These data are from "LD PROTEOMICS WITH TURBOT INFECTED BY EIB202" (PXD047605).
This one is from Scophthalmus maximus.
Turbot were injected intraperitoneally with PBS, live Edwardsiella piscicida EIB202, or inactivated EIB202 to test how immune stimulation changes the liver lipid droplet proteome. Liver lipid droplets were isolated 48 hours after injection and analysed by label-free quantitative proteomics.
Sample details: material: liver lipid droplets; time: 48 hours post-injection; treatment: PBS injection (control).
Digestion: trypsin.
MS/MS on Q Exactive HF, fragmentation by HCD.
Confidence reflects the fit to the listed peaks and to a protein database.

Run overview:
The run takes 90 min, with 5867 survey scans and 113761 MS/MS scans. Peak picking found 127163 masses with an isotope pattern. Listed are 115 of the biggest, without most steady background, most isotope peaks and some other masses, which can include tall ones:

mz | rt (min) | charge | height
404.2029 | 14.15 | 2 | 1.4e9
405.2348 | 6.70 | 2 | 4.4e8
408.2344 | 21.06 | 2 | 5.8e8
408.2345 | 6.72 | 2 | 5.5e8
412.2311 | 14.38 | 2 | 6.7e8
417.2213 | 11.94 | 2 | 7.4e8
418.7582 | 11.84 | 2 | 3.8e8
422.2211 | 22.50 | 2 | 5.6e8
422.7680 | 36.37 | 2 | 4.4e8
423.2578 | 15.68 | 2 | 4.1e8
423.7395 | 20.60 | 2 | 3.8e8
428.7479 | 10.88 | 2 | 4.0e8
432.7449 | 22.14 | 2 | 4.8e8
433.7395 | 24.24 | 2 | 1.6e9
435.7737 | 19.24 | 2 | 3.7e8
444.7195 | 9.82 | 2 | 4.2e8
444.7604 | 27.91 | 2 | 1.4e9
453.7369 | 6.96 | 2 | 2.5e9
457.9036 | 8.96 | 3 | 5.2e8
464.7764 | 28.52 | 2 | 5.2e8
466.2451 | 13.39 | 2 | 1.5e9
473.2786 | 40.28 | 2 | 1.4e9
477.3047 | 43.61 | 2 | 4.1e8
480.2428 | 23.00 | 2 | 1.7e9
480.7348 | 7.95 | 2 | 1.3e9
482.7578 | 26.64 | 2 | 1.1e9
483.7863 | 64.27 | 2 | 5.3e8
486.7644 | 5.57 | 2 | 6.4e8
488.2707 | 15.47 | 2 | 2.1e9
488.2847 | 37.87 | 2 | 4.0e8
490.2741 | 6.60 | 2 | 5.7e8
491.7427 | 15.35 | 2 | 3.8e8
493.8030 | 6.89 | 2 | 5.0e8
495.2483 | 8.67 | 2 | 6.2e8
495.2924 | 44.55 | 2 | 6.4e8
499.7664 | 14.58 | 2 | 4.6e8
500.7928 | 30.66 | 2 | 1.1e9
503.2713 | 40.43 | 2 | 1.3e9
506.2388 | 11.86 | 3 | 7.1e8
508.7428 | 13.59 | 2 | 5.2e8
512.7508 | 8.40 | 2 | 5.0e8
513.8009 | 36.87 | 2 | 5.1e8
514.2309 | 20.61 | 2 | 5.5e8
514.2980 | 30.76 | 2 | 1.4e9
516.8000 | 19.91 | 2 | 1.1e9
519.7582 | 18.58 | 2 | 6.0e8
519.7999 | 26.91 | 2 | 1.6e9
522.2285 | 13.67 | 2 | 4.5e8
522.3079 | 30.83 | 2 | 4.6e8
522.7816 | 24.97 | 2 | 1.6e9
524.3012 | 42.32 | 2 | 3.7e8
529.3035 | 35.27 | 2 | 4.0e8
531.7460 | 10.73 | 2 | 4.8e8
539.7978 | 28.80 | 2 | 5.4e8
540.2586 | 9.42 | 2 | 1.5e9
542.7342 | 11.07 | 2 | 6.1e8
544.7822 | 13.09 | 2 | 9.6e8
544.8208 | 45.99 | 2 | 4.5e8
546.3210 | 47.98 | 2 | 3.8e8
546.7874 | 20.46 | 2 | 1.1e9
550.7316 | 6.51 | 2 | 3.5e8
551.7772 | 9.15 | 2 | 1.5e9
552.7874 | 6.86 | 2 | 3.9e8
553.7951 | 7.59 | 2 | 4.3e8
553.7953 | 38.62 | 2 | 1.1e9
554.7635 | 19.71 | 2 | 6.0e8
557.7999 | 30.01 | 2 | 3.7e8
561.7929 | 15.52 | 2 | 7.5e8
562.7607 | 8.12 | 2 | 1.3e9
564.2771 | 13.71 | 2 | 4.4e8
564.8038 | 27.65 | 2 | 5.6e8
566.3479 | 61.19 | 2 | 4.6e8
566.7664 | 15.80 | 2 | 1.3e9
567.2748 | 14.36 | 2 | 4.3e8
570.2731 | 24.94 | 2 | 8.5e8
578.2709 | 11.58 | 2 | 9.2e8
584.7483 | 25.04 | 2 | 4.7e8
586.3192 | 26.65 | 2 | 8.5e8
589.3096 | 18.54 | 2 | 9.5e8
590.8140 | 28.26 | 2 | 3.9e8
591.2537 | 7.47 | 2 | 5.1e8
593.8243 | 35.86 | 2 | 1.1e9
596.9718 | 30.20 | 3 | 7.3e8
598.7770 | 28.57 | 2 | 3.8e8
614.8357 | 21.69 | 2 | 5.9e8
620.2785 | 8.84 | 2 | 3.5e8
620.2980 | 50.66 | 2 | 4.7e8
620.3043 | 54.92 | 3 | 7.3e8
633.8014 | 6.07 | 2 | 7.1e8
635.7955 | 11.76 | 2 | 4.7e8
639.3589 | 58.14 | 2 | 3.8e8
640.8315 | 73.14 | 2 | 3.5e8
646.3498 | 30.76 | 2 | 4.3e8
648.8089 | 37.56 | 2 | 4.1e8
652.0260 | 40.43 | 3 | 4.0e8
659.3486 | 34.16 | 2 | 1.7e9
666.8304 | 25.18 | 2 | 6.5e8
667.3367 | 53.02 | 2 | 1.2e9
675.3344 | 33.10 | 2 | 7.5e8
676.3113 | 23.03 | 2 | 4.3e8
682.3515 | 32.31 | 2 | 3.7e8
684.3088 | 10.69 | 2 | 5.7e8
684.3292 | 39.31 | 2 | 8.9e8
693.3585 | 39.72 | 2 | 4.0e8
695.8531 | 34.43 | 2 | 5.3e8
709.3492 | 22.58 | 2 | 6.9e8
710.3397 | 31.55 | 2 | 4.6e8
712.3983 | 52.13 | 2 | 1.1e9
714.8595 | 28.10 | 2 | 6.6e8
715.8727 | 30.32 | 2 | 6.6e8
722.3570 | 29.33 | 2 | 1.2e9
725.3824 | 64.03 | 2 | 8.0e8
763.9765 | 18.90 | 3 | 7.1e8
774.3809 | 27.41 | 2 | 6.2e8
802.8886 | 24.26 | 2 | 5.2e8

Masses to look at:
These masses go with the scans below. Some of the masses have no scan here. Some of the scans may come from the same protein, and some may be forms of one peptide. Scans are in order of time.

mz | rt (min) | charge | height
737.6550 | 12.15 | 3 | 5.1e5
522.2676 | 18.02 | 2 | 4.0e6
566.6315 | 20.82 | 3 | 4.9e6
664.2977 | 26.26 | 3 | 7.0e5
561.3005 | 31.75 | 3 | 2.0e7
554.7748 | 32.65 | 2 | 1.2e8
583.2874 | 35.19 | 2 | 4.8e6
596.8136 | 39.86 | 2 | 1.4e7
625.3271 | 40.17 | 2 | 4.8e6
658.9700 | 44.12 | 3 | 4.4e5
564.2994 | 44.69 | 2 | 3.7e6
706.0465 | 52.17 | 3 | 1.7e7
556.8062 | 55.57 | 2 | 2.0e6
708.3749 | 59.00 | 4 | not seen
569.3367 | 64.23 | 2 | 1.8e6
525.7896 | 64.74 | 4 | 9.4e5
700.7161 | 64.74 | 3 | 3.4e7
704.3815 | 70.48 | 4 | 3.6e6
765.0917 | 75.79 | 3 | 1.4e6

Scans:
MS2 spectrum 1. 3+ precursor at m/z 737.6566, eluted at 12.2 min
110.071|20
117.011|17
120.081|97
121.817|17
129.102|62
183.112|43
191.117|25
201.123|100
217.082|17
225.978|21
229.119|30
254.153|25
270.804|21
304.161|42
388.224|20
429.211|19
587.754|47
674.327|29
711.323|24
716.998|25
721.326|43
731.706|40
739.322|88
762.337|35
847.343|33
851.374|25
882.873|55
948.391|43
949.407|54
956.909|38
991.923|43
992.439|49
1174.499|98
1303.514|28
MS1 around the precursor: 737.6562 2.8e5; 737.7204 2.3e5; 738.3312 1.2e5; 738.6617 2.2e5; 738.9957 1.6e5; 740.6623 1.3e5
Fragment ions: nothing assigned
Candidate peptides: none found

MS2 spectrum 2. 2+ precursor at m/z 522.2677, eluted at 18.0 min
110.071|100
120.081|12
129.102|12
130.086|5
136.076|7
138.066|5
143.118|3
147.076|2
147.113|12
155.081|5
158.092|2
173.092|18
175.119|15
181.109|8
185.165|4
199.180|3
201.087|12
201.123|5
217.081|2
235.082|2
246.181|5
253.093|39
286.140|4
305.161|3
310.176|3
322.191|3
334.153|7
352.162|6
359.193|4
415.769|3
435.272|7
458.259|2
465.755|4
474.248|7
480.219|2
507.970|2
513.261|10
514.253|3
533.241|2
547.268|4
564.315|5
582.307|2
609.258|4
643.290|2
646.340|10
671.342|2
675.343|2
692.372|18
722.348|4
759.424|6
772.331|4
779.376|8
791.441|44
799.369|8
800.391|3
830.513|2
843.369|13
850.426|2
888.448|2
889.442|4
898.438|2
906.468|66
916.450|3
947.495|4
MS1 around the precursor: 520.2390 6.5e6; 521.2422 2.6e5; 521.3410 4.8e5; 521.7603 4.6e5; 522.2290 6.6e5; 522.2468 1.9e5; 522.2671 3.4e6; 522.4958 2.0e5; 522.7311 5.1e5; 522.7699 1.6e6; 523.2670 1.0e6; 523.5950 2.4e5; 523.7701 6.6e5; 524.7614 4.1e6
Fragment ions:
110.071 → imm. H
120.081 → imm. F
158.092 → y1-NH3
175.119 → y1
235.082 → b2-H2O
253.093 → b2
305.161 → y2-NH3
322.191 → y2
334.153 → b3-H2O
352.162 → b3
435.272 → y3
480.219 → b4
513.261 → parent-H2O^2+
564.315 → y4
609.258 → b5
675.343 → y5-NH3
692.372 → y5
722.348 → b6
791.441 → y6
889.442 → y7-NH3
906.468 → y7
Candidate peptides: {"HDVQEIFR": "99%"}

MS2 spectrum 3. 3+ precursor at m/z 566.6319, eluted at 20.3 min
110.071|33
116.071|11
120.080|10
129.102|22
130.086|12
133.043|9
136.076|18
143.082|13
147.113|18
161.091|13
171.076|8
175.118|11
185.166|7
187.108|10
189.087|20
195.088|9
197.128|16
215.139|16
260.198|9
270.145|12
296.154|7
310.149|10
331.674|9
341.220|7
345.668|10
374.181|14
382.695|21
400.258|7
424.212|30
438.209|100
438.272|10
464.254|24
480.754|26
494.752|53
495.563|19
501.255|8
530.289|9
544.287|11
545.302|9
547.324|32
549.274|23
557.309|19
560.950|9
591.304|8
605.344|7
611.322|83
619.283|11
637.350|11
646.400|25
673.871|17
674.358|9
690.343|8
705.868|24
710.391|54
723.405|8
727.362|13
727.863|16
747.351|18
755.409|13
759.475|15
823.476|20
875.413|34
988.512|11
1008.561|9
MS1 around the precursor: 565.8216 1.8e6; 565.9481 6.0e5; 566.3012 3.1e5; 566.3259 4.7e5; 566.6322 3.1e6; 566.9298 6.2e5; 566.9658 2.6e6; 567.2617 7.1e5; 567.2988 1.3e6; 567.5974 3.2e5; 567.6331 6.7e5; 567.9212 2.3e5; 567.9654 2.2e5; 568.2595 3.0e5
Fragment ions:
110.071 → imm. H
120.080 → imm. F
129.102 → y1-H2O
130.086 → y1-NH3
147.113 → y1
161.091 → a2
171.076 → b2-H2O
189.087 → b2
195.088 → int. HG
260.198 → y2
270.145 → b3-H2O
310.149 → b6^2+
341.220 → int. QLV
345.668 → b7^2+
374.181 → b8^2+
400.258 → y4-CH4SO
438.209 → b9^2+
464.254 → y4
494.752 → b10^2+
544.287 → b11^2+
545.302 → parent-CH4SO^3+
547.324 → y5-CH4SO
560.950 → parent-NH3^3+
605.344 → y12-CH4SO^2+
611.322 → y5
637.350 → y12^2+
673.871 → y13-CH4SO^2+
690.343 → b7
705.868 → y13^2+
710.391 → y6
723.405 → y14-CH4SO^2+
747.351 → b8
755.409 → y14^2+
759.475 → y7-CH4SO
823.476 → y7
875.413 → b9
1008.561 → y9
Candidate peptides: {"STVHGHAGQLVFGM(+15.99)LK": "99%"}

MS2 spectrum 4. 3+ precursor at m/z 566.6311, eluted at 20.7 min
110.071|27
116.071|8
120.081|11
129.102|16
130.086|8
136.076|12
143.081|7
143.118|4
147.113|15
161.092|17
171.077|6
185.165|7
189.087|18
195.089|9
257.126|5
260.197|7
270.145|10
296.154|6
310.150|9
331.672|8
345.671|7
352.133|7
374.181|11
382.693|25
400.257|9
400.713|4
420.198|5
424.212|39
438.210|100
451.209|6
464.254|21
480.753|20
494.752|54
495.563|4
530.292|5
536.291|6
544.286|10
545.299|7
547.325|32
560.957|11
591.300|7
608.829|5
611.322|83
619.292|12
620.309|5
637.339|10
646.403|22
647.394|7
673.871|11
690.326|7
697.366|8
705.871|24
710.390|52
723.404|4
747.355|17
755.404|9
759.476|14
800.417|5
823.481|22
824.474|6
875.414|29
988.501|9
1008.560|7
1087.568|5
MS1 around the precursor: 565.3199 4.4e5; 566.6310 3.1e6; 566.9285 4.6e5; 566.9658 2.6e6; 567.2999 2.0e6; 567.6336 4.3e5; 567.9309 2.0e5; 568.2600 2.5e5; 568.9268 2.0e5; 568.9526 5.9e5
Same precursor as scan 3 and at about the same time. Recurring here: scan 3's y4, y5, y6, y7, y9, y12^2+, y13^2+ and y14^2+.
Fragment ions:
110.071 → imm. H
120.081 → imm. F
129.102 → y1-H2O
130.086 → y1-NH3
147.113 → y1
161.092 → a2
171.077 → b2-H2O
189.087 → b2
195.089 → int. HG
257.126 → int. AGQ
260.197 → y2
270.145 → b3-H2O
310.150 → b6^2+
345.671 → b7^2+
352.133 → int. FGM(+15.99)
374.181 → b8^2+
400.257 → y4-CH4SO
438.210 → b9^2+
464.254 → y4
494.752 → b10^2+
544.286 → b11^2+
545.299 → parent-CH4SO^3+
547.325 → y5-CH4SO
560.957 → parent-NH3^3+
591.300 → a6
608.829 → y11^2+
611.322 → y5
619.292 → b6
637.339 → y12^2+
673.871 → y13-CH4SO^2+
690.326 → b7
705.871 → y13^2+
710.390 → y6
723.404 → y14-CH4SO^2+
747.355 → b8
755.404 → y14^2+
759.476 → y7-CH4SO
823.481 → y7
875.414 → b9
988.501 → b10
1008.560 → y9
1087.568 → b11
Candidate peptides: {"STVHGHAGQLVFGM(+15.99)LK": "99%"}

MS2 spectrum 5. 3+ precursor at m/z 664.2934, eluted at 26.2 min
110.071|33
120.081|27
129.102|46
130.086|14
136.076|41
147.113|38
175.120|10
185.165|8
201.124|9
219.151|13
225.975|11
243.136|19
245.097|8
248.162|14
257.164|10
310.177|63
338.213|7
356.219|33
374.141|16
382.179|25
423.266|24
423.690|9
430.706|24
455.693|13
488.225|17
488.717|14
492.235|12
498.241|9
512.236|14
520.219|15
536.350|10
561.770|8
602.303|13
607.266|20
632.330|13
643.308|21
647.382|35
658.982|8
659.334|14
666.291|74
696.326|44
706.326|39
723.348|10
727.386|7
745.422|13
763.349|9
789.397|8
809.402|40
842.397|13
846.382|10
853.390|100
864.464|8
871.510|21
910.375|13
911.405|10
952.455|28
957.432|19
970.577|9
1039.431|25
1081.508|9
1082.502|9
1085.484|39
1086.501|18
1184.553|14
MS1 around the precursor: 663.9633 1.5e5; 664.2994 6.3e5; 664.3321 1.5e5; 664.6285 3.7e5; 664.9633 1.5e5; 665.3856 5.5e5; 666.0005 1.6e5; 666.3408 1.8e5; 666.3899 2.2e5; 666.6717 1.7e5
Fragment ions:
120.081 → imm. F
129.102 → y1-H2O
130.086 → y1-NH3
147.113 → y1
248.162 → y2
374.141 → int. PM(+15.99)E
382.179 → b6^2+
455.693 → b7^2+
492.235 → y4
520.219 → b8^2+
607.266 → y5
666.291 → b5
706.326 → y6
763.349 → b6
846.382 → b7-CH4SO
853.390 → y7
910.375 → b7
952.455 → y8
1039.431 → b8
1081.508 → y9
Candidate peptides: {"KFM(+15.99)QDPM(+15.99)EVFVDDETK": "90%"}

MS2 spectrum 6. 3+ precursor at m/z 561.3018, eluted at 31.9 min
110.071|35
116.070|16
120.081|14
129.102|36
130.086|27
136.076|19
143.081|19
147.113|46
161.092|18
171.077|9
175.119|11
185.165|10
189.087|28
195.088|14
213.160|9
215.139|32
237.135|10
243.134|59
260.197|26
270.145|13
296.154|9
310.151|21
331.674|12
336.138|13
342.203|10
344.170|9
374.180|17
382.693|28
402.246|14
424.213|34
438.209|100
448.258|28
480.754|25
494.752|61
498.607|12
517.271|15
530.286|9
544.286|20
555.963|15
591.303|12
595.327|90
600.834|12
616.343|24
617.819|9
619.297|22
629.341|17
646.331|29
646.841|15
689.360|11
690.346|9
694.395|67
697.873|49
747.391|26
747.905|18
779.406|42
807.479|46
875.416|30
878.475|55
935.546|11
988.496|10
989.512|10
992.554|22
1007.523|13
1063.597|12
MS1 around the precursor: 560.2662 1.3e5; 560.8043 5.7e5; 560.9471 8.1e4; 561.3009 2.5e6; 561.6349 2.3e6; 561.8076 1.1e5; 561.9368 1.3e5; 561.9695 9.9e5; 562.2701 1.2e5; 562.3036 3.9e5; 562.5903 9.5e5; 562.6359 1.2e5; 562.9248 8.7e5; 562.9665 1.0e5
Relative to scan 4, the neutral mass is about 15.99 Da lighter. Shared peaks include scan 4's b8^2+, b9, b9^2+, b10, b10^2+, b11^2+, y1 and y2. Shifted by that mass: scan 4's y4 to 448.258, y5 to 595.327, y6 to 694.395, y7 to 807.479, y9 to 992.554.
Fragment ions:
110.071 → imm. H
120.081 → imm. F
129.102 → y1-H2O
130.086 → y1-NH3
147.113 → y1
161.092 → a2
171.077 → b2-H2O
185.165 → int. LV-CO
189.087 → b2
195.088 → int. HG
213.160 → int. LV
237.135 → int. VH
260.197 → y2
270.145 → b3-H2O
310.151 → b6^2+
336.138 → int. FGM
374.180 → b8^2+
438.209 → b9^2+
448.258 → y4
494.752 → b10^2+
498.607 → y14^3+
544.286 → b11^2+
591.303 → a6
595.327 → y5
600.834 → y11^2+
617.819 → b12^2+
619.297 → b6
629.341 → y12^2+
646.331 → b13^2+
689.360 → y13-NH3^2+
694.395 → y6
697.873 → y13^2+
807.479 → y7
875.416 → b9
935.546 → y8
988.496 → b10
992.554 → y9
1063.597 → y10
Candidate peptides: {"STVHGHAGQLVFGMLK": "99%"}
Further peaks fit a co-eluting peptide: IEVYVDGGIR/2 at m/z 560.80, with y1 175.119, b2 243.134, b3 342.203, y4 402.246, y5 517.271, y6 616.343, y7 779.406, y8 878.475

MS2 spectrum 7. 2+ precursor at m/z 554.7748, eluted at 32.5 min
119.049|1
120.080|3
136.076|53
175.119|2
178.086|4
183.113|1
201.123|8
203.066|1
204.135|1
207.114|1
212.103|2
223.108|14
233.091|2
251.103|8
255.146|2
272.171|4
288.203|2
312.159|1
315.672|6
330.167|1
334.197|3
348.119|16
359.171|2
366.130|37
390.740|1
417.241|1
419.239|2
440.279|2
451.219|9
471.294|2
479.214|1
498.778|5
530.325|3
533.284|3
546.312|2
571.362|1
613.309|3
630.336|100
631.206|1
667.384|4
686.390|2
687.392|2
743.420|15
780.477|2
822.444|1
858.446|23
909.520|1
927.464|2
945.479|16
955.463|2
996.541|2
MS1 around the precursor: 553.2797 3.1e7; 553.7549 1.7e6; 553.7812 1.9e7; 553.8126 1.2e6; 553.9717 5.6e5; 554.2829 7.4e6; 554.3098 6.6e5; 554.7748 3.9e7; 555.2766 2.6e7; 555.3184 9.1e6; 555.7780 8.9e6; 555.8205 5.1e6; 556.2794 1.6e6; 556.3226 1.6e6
Fragment ions:
120.080 → imm. F
136.076 → imm. Y
175.119 → y1
203.066 → int. SD
212.103 → int. PN
223.108 → a2
233.091 → b2-H2O
251.103 → b2
255.146 → y2-NH3
272.171 → y2
315.672 → y5^2+
348.119 → b3-H2O
359.171 → int. PNF
366.130 → b3
419.239 → y3
451.219 → a4
479.214 → b4
533.284 → y4
613.309 → y5-NH3
630.336 → y5
743.420 → y6
858.446 → y7
927.464 → y8-H2O
945.479 → y8
Candidate peptides: {"YSDIPNFPR": "99%"}
Further peaks fit a co-eluting peptide: LSELHLELR/2 at m/z 555.32, with b2 201.123, y2 288.203, b3 330.167, y5 667.384, y6 780.477, y7 909.520, y8 996.541

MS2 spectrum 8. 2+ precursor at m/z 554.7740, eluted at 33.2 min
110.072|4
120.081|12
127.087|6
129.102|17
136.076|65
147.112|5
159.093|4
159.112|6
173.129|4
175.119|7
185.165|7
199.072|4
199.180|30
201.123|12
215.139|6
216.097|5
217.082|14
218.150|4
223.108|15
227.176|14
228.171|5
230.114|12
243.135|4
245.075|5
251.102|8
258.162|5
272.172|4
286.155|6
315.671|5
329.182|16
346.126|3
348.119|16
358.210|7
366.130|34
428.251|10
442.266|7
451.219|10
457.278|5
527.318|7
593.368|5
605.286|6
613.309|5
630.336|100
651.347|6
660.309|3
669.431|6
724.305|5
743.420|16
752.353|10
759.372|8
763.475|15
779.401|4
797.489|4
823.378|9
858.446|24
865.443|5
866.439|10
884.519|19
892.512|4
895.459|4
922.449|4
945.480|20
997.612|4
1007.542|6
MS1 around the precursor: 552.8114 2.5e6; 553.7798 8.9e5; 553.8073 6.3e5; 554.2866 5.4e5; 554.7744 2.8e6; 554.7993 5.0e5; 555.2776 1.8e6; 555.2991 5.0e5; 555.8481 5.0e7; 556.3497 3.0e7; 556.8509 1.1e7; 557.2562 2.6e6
Same precursor as scan 7. Shared peaks include that scan's b3, y1, y2, y5, y5^2+, y6, y7 and y8.
Fragment ions:
120.081 → imm. F
136.076 → imm. Y
175.119 → y1
223.108 → a2
251.102 → b2
272.172 → y2
315.671 → y5^2+
348.119 → b3-H2O
366.130 → b3
613.309 → y5-NH3
630.336 → y5
743.420 → y6
858.446 → y7
945.480 → y8
Candidate peptides: {"YSDIPNFPR": "99%"}

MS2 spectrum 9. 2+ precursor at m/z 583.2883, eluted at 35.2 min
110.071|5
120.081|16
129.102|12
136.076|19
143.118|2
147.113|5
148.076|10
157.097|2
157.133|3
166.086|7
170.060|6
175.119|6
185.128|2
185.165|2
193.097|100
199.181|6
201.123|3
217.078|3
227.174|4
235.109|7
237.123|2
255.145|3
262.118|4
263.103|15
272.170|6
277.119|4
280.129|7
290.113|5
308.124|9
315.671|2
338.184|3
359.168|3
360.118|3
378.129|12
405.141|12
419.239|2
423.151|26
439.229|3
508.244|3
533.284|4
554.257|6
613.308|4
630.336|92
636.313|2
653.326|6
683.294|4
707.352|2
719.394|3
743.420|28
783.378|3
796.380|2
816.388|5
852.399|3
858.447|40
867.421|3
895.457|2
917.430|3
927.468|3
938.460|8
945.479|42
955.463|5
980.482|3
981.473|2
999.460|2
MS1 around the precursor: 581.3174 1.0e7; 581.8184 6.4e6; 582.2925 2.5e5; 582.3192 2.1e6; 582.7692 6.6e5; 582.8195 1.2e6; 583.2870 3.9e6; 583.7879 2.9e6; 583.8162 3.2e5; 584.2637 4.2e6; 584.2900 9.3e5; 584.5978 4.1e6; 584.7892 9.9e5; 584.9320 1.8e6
Relative to scan 7, this peptide measures about 57.03 Da heavier. The peaks in common include scan 7's y2, y3, y4, y5, y5^2+, y6, y7 and y8. Moved by the same mass: scan 7's b2 to 308.124, b3 to 423.151.
Fragment ions:
120.081 → imm. F
136.076 → imm. Y
175.119 → y1
193.097 → a1
255.145 → y2-NH3
262.118 → int. NF
272.170 → y2
280.129 → a2
290.113 → b2-H2O
308.124 → b2
315.671 → y5^2+
359.168 → int. PNF
405.141 → b3-H2O
419.239 → y3
423.151 → b3
533.284 → y4
613.308 → y5-NH3
630.336 → y5
743.420 → y6
858.447 → y7
927.468 → y8-H2O
945.479 → y8
Candidate peptides: {"(+57.02)-YSDIPNFPR": "85%", "other": "15%"}

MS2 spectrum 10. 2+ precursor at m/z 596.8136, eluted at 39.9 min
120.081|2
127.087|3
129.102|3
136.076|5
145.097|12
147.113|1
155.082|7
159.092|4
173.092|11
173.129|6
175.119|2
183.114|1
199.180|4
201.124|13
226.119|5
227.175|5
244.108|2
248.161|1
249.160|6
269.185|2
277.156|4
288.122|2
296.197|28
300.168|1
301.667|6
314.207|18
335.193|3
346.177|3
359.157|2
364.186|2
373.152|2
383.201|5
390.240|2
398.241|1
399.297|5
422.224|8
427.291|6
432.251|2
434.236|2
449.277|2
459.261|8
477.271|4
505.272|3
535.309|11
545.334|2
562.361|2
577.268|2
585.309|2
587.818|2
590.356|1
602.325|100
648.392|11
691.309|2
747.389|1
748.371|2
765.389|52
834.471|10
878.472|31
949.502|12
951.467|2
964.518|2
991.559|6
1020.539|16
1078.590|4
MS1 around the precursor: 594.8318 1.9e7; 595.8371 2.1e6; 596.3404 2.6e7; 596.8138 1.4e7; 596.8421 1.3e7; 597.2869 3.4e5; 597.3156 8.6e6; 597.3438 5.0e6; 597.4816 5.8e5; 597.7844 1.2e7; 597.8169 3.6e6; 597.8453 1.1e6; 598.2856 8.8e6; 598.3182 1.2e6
Fragment ions:
129.102 → y1-H2O
145.097 → a2
147.113 → y1
155.082 → b2-H2O
159.092 → imm. W
173.092 → b2
226.119 → b3-H2O
248.161 → y2
296.197 → int. LLS-H2O
314.207 → int. LLS
335.193 → y3
359.157 → b4
373.152 → int. ADW
422.224 → y4
535.309 → y5
648.392 → y6
834.471 → y7
949.502 → y8
1020.539 → y9
Candidate peptides: {"ATADWLLSSTK": "99%"}

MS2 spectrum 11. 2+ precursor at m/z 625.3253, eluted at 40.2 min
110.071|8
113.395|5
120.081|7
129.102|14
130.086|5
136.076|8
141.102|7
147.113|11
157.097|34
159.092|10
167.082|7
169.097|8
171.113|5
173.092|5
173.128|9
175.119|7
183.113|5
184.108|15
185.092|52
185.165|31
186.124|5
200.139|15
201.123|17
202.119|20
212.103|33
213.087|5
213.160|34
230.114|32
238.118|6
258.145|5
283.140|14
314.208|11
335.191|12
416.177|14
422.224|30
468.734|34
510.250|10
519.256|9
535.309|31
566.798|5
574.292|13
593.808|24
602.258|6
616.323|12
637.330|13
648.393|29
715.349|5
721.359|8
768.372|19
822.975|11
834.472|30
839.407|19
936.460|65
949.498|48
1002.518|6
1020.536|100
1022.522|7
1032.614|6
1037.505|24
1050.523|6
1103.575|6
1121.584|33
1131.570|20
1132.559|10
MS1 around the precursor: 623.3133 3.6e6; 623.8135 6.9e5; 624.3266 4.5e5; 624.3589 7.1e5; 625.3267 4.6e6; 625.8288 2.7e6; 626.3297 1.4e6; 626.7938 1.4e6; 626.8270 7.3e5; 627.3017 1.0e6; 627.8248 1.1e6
Compared with scan 10, the neutral mass is about 57.02 Da heavier. Recurring here: that scan's y1, y3, y4, y5, y6, y7, y8 and y9. Moved by the same mass: that scan's b2 to 230.114, b4 to 416.177.
Fragment ions:
129.102 → y1-H2O
130.086 → y1-NH3
147.113 → y1
159.092 → imm. W
173.092 → int. TA
173.128 → int. LS-CO
183.113 → int. LS-H2O
201.123 → int. LS
202.119 → a2
212.103 → b2-H2O
230.114 → b2
283.140 → b3-H2O
314.208 → int. LLS
335.191 → y3
416.177 → b4
422.224 → y4
535.309 → y5
602.258 → b5
616.323 → parent-H2O^2+
648.393 → y6
834.472 → y7
949.498 → y8
1002.518 → y9-H2O
1020.536 → y9
1103.575 → y10-H2O
1121.584 → y10
Candidate peptides: {"(+57.02)-ATADWLLSSTK": "80%", "other": "20%"}

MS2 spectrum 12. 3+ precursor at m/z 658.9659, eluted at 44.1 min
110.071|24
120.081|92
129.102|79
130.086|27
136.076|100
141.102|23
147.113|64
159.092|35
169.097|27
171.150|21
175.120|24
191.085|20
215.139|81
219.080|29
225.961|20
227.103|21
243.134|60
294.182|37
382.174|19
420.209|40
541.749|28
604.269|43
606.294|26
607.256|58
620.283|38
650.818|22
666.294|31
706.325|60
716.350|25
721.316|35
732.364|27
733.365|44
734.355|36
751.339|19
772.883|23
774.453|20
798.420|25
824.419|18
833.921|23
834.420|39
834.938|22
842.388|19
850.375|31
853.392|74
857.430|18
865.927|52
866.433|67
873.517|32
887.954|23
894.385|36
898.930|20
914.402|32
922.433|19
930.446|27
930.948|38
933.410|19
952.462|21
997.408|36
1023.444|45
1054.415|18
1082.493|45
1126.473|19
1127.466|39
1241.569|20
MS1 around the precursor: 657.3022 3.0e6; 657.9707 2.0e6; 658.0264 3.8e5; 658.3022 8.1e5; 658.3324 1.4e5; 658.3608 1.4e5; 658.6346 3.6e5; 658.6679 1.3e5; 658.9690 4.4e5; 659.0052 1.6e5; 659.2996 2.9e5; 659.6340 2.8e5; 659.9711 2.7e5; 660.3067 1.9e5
Relative to scan 5, this peptide measures about 15.98 Da lighter. Recurring here: that scan's b5, b6^2+, y1, y5, y6, y7 and y8. Moved by the same mass: that scan's b7 to 894.385.
Fragment ions:
120.081 → imm. F
129.102 → y1-H2O
130.086 → y1-NH3
147.113 → y1
382.174 → b6^2+
607.256 → y5
666.294 → b5
706.325 → y6
853.392 → y7
894.385 → b7
952.462 → y8
Candidate peptides: {"KFM(+15.99)QDPMEVFVDDETK": "98%"}

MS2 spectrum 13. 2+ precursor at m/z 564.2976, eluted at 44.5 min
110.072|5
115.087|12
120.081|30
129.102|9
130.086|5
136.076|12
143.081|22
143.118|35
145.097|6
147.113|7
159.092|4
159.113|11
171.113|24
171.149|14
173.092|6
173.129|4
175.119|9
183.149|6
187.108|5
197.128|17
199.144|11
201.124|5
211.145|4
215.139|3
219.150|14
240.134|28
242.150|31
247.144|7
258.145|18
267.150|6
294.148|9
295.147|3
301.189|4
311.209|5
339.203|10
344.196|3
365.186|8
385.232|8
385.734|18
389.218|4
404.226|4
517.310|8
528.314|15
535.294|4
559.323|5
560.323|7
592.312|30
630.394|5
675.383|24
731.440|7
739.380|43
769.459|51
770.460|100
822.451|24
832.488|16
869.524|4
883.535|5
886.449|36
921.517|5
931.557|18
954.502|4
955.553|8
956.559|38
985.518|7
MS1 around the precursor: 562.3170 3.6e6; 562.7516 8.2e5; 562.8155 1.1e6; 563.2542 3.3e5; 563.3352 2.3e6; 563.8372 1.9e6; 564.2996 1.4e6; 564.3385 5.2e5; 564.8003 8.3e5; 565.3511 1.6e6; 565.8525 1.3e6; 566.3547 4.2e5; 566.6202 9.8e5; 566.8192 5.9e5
Fragment ions:
115.087 → a2
120.081 → imm. F
129.102 → y1-H2O
130.086 → y1-NH3
143.081 → b2
147.113 → y1
242.150 → b3
294.148 → y2
301.189 → y3-CH4SO
365.186 → y3
389.218 → b4
528.314 → y6-CH4SO
535.294 → y5
592.312 → y6
675.383 → y7-CH4SO
739.380 → y7
822.451 → y8-CH4SO
886.449 → y8
921.517 → y9-CH4SO
985.518 → y9
Candidate peptides: {"AAVFFGGLAM(+15.99)K": "99%"}
Further peaks fit a co-eluting peptide: AVSVPLALAER/2 at m/z 563.34, with b2 171.113, y1 175.119, b3 258.145, y5 559.323, y7 769.459, y9 955.553

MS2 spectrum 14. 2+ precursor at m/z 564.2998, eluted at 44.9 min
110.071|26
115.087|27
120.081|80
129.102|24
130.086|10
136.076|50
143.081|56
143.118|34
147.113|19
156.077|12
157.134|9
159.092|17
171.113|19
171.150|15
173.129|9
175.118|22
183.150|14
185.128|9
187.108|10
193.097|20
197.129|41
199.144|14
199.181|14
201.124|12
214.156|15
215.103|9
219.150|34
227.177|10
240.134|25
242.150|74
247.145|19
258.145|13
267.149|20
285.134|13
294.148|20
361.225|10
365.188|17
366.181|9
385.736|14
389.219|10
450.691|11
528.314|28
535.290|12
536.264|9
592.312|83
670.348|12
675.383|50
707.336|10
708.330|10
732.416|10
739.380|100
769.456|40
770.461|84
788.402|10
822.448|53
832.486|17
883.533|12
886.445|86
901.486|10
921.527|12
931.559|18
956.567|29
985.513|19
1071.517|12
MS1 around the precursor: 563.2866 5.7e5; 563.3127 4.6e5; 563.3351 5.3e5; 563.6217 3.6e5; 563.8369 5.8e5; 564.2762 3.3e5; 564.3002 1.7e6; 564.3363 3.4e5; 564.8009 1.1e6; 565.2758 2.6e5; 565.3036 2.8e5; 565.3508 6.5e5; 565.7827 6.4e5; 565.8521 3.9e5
The same precursor as scan 13 and at about the same time. Shared peaks include scan 13's y1, y2, y3, y5, y6, y7, y8 and y9.
Fragment ions:
115.087 → a2
120.081 → imm. F
129.102 → y1-H2O
130.086 → y1-NH3
143.081 → b2
147.113 → y1
214.156 → a3
242.150 → b3
294.148 → y2
361.225 → a4
365.188 → y3
389.219 → b4
528.314 → y6-CH4SO
535.290 → y5
592.312 → y6
675.383 → y7-CH4SO
739.380 → y7
822.448 → y8-CH4SO
886.445 → y8
985.513 → y9
Candidate peptides: {"AAVFFGGLAM(+15.99)K": "99%"}

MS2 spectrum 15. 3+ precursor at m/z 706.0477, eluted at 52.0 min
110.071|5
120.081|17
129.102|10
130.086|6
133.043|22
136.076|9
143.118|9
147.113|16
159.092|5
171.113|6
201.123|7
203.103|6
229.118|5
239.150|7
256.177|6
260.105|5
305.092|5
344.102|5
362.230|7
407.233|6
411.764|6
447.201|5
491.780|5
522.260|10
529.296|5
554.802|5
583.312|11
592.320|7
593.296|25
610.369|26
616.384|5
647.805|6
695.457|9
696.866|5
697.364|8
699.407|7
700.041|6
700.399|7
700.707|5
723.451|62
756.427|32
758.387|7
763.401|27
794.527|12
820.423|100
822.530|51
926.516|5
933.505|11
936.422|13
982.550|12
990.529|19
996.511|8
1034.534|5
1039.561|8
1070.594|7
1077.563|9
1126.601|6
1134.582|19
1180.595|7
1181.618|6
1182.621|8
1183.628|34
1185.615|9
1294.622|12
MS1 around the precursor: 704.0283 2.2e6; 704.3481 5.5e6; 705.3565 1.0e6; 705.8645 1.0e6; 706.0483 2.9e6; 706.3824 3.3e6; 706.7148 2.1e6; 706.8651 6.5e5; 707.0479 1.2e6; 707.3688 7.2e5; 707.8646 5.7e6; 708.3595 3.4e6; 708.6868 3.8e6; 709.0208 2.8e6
Fragment ions:
120.081 → b2-NH3^2+
129.102 → y1-H2O
130.086 → y1-NH3
133.043 → imm. C(cam)
143.118 → int. GI-CO
147.113 → y1
171.113 → int. GI
201.123 → int. TV
239.150 → b2-NH3
256.177 → b2
260.105 → int. VC(+57.02)
305.092 → int. C(+57.02)GS
362.230 → b7^2+
407.233 → y3
411.764 → b8^2+
491.780 → b9^2+
522.260 → y4
529.296 → y5-CH4SO
554.802 → b11-H2O^2+
583.312 → b12-H2O^2+
592.320 → b12^2+
593.296 → y5
610.369 → b6
647.805 → y13^2+
695.457 → a7
697.364 → b15-NH3^2+
699.407 → y7-CH4SO
700.041 → parent-H2O^3+
723.451 → b7
756.427 → y8-CH4SO
763.401 → y7
820.423 → y8
933.505 → y9
982.550 → b9
990.529 → y10
1077.563 → y11
1126.601 → b11
1134.582 → y12
1183.628 → b12
1294.622 → y13
Candidate peptides: {"VRPTVGIVC(+57.02)GSGLGGLADM(+15.99)LK": "99%"}

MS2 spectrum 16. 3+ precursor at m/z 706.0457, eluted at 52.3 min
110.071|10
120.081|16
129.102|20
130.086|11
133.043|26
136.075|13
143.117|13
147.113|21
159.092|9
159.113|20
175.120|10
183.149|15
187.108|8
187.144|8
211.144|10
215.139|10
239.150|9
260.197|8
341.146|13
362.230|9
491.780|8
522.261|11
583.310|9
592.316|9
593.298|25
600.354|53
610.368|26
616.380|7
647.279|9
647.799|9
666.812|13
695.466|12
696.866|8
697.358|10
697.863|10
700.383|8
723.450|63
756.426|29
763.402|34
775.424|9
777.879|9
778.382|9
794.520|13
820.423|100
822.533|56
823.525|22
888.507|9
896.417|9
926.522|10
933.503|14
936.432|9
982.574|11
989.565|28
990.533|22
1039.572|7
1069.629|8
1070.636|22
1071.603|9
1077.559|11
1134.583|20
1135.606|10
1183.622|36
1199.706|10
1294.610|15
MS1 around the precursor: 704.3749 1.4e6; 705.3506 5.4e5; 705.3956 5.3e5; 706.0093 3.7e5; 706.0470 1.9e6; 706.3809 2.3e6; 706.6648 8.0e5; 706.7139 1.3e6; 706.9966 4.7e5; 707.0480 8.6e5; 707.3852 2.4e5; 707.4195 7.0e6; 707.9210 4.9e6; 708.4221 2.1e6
The same precursor as scan 15 and at about the same time. Recurring here: that scan's y5, y7, y8, y9, y10, y11, y12 and y13.
Fragment ions:
129.102 → y1-H2O
130.086 → y1-NH3
133.043 → imm. C(cam)
147.113 → y1
239.150 → b2-NH3
260.197 → y2
362.230 → b7^2+
491.780 → b9^2+
522.261 → y4
583.310 → b12-H2O^2+
592.316 → b12^2+
593.298 → y5
610.368 → b6
723.450 → b7
756.426 → y8-CH4SO
763.402 → y7
820.423 → y8
933.503 → y9
990.533 → y10
1039.572 → b10
1077.559 → y11
1134.583 → y12
1183.622 → b12
1294.610 → y13
Candidate peptides: {"VRPTVGIVC(+57.02)GSGLGGLADM(+15.99)LK": "99%"}

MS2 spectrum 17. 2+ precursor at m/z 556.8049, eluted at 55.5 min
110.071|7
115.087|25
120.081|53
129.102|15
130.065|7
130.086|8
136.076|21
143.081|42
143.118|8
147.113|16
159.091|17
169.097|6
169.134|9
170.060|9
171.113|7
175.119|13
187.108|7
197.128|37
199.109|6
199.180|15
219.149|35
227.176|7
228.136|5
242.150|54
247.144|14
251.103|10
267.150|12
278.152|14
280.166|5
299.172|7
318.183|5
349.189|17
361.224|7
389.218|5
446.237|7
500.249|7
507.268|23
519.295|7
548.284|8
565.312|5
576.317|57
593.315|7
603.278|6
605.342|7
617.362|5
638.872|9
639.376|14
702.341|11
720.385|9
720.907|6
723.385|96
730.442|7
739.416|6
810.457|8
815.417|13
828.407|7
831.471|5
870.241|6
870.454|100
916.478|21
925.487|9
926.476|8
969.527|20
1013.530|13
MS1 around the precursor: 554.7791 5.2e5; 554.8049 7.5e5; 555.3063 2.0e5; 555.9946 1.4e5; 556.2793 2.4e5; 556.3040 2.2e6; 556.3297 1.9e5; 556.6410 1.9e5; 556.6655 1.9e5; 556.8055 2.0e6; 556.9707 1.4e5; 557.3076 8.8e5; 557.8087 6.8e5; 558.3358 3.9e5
Fragment ions:
115.087 → a2
120.081 → imm. F
129.102 → y1-H2O
130.086 → y1-NH3
143.081 → b2
143.118 → int. AV-CO
147.113 → y1
171.113 → int. AV
219.149 → int. VF-CO
228.136 → int. GGL
242.150 → b3
247.144 → int. VF
278.152 → y2
299.172 → int. GGLA
318.183 → int. AVF
349.189 → y3
361.224 → a4
389.218 → b4
519.295 → y5
576.317 → y6
723.385 → y7
870.454 → y8
969.527 → y9
Candidate peptides: {"AAVFFGGLAMK at M+1": "99%"}

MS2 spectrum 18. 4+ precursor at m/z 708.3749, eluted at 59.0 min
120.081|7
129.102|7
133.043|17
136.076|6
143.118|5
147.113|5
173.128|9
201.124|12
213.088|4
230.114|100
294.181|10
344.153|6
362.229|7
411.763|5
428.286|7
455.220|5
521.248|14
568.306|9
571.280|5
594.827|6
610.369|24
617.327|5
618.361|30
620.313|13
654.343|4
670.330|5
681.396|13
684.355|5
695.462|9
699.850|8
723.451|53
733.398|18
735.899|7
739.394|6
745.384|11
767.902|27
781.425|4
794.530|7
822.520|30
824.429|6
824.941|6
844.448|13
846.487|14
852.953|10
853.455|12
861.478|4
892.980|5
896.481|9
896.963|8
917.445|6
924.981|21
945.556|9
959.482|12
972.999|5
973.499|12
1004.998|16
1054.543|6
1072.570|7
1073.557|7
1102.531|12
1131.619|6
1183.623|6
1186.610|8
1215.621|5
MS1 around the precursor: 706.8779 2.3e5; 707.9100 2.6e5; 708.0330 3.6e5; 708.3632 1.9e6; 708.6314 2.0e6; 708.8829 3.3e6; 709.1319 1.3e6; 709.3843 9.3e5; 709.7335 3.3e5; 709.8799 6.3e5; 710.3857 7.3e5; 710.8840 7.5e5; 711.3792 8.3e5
Compared with scan 15, the neutral mass is about 714.35 Da heavier. Shared peaks include scan 15's b6, b7, b7^2+, b8^2+, b12 and y1. Shifted by that mass, divided by the ion's charge: that scan's y13^2+ to 1004.998 (y19^2+ here).
Fragment ions:
120.081 → b2-NH3^2+
129.102 → y1-H2O
133.043 → imm. C(cam)
147.113 → y1
173.128 → int. TV-CO
201.124 → int. TV
213.088 → int. DP
294.181 → y2
362.229 → b7^2+
411.763 → b8^2+
610.369 → b6
618.361 → y5
654.343 → y11^2+
670.330 → y19^3+
723.451 → b7
733.398 → y6
735.899 → y14-CH4SO^2+
739.394 → y13^2+
767.902 → y14^2+
794.530 → a8
822.520 → b8
844.448 → y7-NH3
852.953 → y16^2+
853.455 → y16^2+ isotope
861.478 → y7
892.980 → y18-CH4SO^2+
896.481 → y17^2+
924.981 → y18^2+
972.999 → y19-CH4SO^2+
973.499 → y19-CH4SO^2+ isotope
1004.998 → y19^2+
1054.543 → y20^2+
1183.623 → b12
Candidate peptides: {"VRPTVGIVC(+57.02)GSGLGGLADM(+15.99)LKDPQVFK": "90%"}

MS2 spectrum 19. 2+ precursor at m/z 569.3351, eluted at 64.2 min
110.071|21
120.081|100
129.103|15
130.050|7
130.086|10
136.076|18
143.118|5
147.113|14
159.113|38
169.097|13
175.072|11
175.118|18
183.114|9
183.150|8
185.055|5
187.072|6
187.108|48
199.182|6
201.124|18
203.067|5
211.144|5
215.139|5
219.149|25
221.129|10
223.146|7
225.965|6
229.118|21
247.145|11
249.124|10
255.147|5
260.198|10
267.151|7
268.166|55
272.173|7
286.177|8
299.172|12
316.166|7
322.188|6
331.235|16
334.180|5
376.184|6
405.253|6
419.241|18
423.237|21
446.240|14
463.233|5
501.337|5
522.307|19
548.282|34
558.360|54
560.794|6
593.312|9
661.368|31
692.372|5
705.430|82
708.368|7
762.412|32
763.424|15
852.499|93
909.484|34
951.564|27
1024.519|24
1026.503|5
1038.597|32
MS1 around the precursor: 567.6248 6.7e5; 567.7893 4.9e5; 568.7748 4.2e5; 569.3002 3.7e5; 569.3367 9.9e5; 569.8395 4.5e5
Fragment ions:
120.081 → imm. F
129.103 → y1-H2O
130.086 → y1-NH3
147.113 → y1
159.113 → a2
169.097 → b2-H2O
187.108 → b2
219.149 → int. VF-CO
247.145 → int. VF
260.198 → y2
268.166 → b3-H2O
286.177 → b3
299.172 → int. GGLA
331.235 → y3
501.337 → y5
558.360 → y6
705.430 → y7
852.499 → y8
951.564 → y9
1038.597 → y10
Candidate peptides: {"VSVFFGGLAIK": "99%"}

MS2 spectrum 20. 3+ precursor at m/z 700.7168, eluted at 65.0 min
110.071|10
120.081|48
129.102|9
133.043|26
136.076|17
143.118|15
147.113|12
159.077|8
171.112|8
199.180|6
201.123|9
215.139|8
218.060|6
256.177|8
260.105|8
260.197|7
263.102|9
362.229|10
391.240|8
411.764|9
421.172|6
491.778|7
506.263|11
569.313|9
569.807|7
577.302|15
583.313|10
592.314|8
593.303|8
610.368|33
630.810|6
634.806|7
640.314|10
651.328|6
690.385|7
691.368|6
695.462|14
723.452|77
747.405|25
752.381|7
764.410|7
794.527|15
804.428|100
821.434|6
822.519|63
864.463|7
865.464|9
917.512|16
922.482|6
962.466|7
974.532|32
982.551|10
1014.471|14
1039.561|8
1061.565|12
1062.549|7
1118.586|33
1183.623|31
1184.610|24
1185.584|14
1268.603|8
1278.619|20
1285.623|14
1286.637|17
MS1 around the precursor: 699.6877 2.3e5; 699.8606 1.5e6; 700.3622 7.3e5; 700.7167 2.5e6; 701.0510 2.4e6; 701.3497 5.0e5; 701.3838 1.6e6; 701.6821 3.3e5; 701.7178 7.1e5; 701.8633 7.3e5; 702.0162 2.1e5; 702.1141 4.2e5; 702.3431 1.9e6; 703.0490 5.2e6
Relative to scan 16, this peptide measures about 15.99 Da lighter. Recurring here: that scan's b6, b7, b7^2+, b9^2+, b12, b12^2+, y1 and y2. Shifted by that mass: that scan's y4 to 506.263, y5 to 577.302, y7 to 747.405, y8 to 804.428, y9 to 917.512.
Fragment ions:
120.081 → b2-NH3^2+
129.102 → y1-H2O
133.043 → imm. C(cam)
143.118 → int. GI-CO
147.113 → y1
171.112 → int. GI
201.123 → int. TV
218.060 → int. C(+57.02)G
256.177 → b2
260.105 → int. VC(+57.02)
260.197 → y2
362.229 → b7^2+
391.240 → y3
411.764 → b8^2+
491.778 → b9^2+
506.263 → y4
577.302 → y5
583.313 → b12-H2O^2+
592.314 → b12^2+
610.368 → b6
630.810 → y13-H2O^2+
690.385 → y6
723.452 → b7
747.405 → y7
794.527 → a8
804.428 → y8
822.519 → b8
917.512 → y9
974.532 → y10
982.551 → b9
1061.565 → y11
1118.586 → y12
1183.623 → b12
1278.619 → y13
Candidate peptides: {"VRPTVGIVC(+57.02)GSGLGGLADMLK": "99%"}

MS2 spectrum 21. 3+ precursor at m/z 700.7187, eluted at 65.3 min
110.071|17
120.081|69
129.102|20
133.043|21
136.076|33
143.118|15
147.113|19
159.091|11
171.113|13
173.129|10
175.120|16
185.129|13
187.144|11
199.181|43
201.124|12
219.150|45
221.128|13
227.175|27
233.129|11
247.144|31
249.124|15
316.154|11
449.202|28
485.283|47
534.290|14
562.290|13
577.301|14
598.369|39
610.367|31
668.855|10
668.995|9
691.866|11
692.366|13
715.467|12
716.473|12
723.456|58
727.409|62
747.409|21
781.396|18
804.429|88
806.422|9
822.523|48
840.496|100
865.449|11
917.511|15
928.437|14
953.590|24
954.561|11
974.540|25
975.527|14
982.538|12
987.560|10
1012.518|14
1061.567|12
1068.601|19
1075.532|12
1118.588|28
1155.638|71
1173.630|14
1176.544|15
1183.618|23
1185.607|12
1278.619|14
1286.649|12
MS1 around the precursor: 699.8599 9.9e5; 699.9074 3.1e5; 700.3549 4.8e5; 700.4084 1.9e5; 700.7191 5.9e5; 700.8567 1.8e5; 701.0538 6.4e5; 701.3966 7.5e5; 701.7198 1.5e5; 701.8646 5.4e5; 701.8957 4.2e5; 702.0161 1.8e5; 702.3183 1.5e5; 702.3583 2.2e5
The same precursor as scan 20 and at about the same time. The peaks in common include scan 20's y5, y7, y8, y9, y10, y11, y12 and y13.
Fragment ions:
120.081 → b2-NH3^2+
129.102 → y1-H2O
133.043 → imm. C(cam)
147.113 → y1
577.301 → y5
610.367 → b6
668.855 → b14-NH3^2+
723.456 → b7
747.409 → y7
804.429 → y8
822.523 → b8
865.449 → y18-H2O^2+
917.511 → y9
974.540 → y10
1061.567 → y11
1118.588 → y12
1155.638 → a12
1183.618 → b12
1278.619 → y13
Candidate peptides: {"VRPTVGIVC(+57.02)GSGLGGLADMLK": "99%"}

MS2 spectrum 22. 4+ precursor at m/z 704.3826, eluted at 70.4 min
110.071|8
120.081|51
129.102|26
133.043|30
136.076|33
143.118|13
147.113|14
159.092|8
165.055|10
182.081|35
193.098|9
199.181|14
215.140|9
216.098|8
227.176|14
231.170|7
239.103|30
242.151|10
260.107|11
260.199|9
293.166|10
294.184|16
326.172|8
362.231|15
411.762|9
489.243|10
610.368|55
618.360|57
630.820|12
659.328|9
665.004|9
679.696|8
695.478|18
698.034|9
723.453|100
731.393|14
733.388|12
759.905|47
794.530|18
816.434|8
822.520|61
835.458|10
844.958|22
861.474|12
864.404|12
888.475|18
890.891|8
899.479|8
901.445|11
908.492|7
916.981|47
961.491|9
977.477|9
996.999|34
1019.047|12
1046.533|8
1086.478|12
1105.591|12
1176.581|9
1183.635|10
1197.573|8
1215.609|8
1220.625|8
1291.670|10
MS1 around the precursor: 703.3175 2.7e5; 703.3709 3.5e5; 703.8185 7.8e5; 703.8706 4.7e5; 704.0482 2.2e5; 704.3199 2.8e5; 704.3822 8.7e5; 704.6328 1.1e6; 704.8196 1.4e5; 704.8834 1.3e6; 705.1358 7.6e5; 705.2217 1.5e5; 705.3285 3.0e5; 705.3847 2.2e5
Against scan 18, the neutral mass is about 15.97 Da lighter. Recurring here: scan 18's b8, b8^2+, b12, y1, y2, y5, y6 and y7. Moved by the same mass, divided by the ion's charge: scan 18's y13^2+ to 731.393, y14^2+ to 759.905, y16^2+ to 844.958, y18^2+ to 916.981, y19^2+ to 996.999.
Fragment ions:
120.081 → b2-NH3^2+
129.102 → y1-H2O
133.043 → imm. C(cam)
147.113 → y1
242.151 → int. GLA
260.107 → int. VC(+57.02)
294.184 → y2
362.231 → b7^2+
411.762 → b8^2+
610.368 → b6
618.360 → y5
665.004 → y19^3+
698.034 → y20^3+
723.453 → b7
731.393 → y13^2+
733.388 → y6
759.905 → y14^2+
794.530 → a8
816.434 → y15^2+
822.520 → b8
844.958 → y16^2+
861.474 → y7
888.475 → y17^2+
916.981 → y18^2+
996.999 → y19^2+
1046.533 → y20^2+
1105.591 → y9
1183.635 → b12
1220.625 → y10
1291.670 → y11
Candidate peptides: {"VRPTVGIVC(+57.02)GSGLGGLADMLKDPQVFK": "99%"}

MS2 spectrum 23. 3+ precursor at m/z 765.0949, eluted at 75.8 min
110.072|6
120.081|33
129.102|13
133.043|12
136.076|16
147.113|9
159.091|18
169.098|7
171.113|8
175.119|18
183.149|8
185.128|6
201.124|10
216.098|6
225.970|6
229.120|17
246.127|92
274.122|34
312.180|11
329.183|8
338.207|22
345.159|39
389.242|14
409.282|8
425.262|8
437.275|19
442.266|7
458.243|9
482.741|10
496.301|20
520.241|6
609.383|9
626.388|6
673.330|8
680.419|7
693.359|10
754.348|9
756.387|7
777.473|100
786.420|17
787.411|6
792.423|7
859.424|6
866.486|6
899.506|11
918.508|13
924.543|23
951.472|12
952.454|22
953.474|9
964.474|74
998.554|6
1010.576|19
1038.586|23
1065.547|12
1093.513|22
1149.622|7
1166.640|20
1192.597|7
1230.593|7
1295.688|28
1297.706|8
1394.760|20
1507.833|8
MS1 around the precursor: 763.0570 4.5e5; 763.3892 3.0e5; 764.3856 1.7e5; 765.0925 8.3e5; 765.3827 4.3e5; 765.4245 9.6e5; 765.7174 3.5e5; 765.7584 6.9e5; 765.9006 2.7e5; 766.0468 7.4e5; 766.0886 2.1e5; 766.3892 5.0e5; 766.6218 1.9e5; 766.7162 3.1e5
Fragment ions:
110.072 → imm. H
120.081 → imm. F
133.043 → a1
169.098 → int. PA
175.119 → y1
185.128 → int. IA
201.124 → int. LS
216.098 → int. SQ
229.120 → int. VE
246.127 → a2
274.122 → b2
312.180 → y2
329.183 → int. LSQ
345.159 → b3
389.242 → y7^2+
425.262 → y3
442.266 → int. LSQL
458.243 → b4
496.301 → y4
609.383 → y5
673.330 → b6
680.419 → y6
777.473 → y7
786.420 → b7
866.486 → y15-NH3^2+
899.506 → b8
918.508 → y16^2+
924.543 → y8
1010.576 → y18^2+
1038.586 → y9
1149.622 → y10-NH3
1166.640 → y10
1295.688 → y11
1394.760 → y12
1507.833 → y13
Candidate peptides: {"C(+57.02)IALSQLLVEQNFPAIAIHR": "90%"}

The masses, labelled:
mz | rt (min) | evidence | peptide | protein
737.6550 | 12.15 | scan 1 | unlabelled | -
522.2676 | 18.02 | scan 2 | HDVQEIFR | a variant or close relative of RNA helicase (A0A2U9CRY5)
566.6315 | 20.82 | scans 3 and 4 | STVHGHAGQLVFGM(+15.99)LK | Purine nucleoside phosphorylase (A0A8D3ABK5)
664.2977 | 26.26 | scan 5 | KFM(+15.99)QDPM(+15.99)EVFVDDETK | RNA helicase (A0A2U9CRY5)
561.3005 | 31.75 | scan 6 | STVHGHAGQLVFGMLK | Purine nucleoside phosphorylase (A0A8D3ABK5)
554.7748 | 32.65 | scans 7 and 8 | YSDIPNFPR | Purine nucleoside phosphorylase (A0A8D3ABK5)
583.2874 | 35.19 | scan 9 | (+57.02)-YSDIPNFPR | Purine nucleoside phosphorylase (A0A8D3ABK5)
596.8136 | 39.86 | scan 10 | ATADWLLSSTK | Purine nucleoside phosphorylase (A0A8D3ABK5)
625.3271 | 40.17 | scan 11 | (+57.02)-ATADWLLSSTK (uncertain) | Purine nucleoside phosphorylase (A0A8D3ABK5), if the peptide is right
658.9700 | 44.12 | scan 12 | KFM(+15.99)QDPMEVFVDDETK | RNA helicase (A0A2U9CRY5)
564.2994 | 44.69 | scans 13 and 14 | AAVFFGGLAM(+15.99)K | RNA helicase (A0A2U9CRY5)
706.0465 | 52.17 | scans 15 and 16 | VRPTVGIVC(+57.02)GSGLGGLADM(+15.99)LK | a variant or close relative of Purine nucleoside phosphorylase (A0A8D3ABK5)
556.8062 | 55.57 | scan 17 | AAVFFGGLAMK at M+1 | RNA helicase (A0A2U9CRY5)
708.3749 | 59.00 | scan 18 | VRPTVGIVC(+57.02)GSGLGGLADM(+15.99)LKDPQVFK | a variant or close relative of Purine nucleoside phosphorylase (A0A8D3ABK5)
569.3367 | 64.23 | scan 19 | VSVFFGGLAIK | a variant or close relative of RNA helicase (A0A2U9CRY5)
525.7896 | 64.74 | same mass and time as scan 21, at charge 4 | VRPTVGIVC(+57.02)GSGLGGLADMLK | a variant or close relative of Purine nucleoside phosphorylase (A0A8D3ABK5)
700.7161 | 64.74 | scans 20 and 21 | VRPTVGIVC(+57.02)GSGLGGLADMLK | a variant or close relative of Purine nucleoside phosphorylase (A0A8D3ABK5)
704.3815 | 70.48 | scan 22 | VRPTVGIVC(+57.02)GSGLGGLADMLKDPQVFK | a variant or close relative of Purine nucleoside phosphorylase (A0A8D3ABK5)
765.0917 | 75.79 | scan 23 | C(+57.02)IALSQLLVEQNFPAIAIHR | RNA helicase (A0A2U9CRY5)

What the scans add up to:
- Scans 2, 5, 12, 13, 14, 17, 19 and 23: 5 peptides of RNA helicase (SMAX5B_005893, A0A2U9CRY5) or of its close relatives.
- Scans 3, 4, 6, 7, 8, 9, 10, 15, 16, 18, 20, 21 and 22: 5 peptides of Purine nucleoside phosphorylase (LOC118310465, A0A8D3ABK5) or of its close relatives. Scan 11 may belong here too.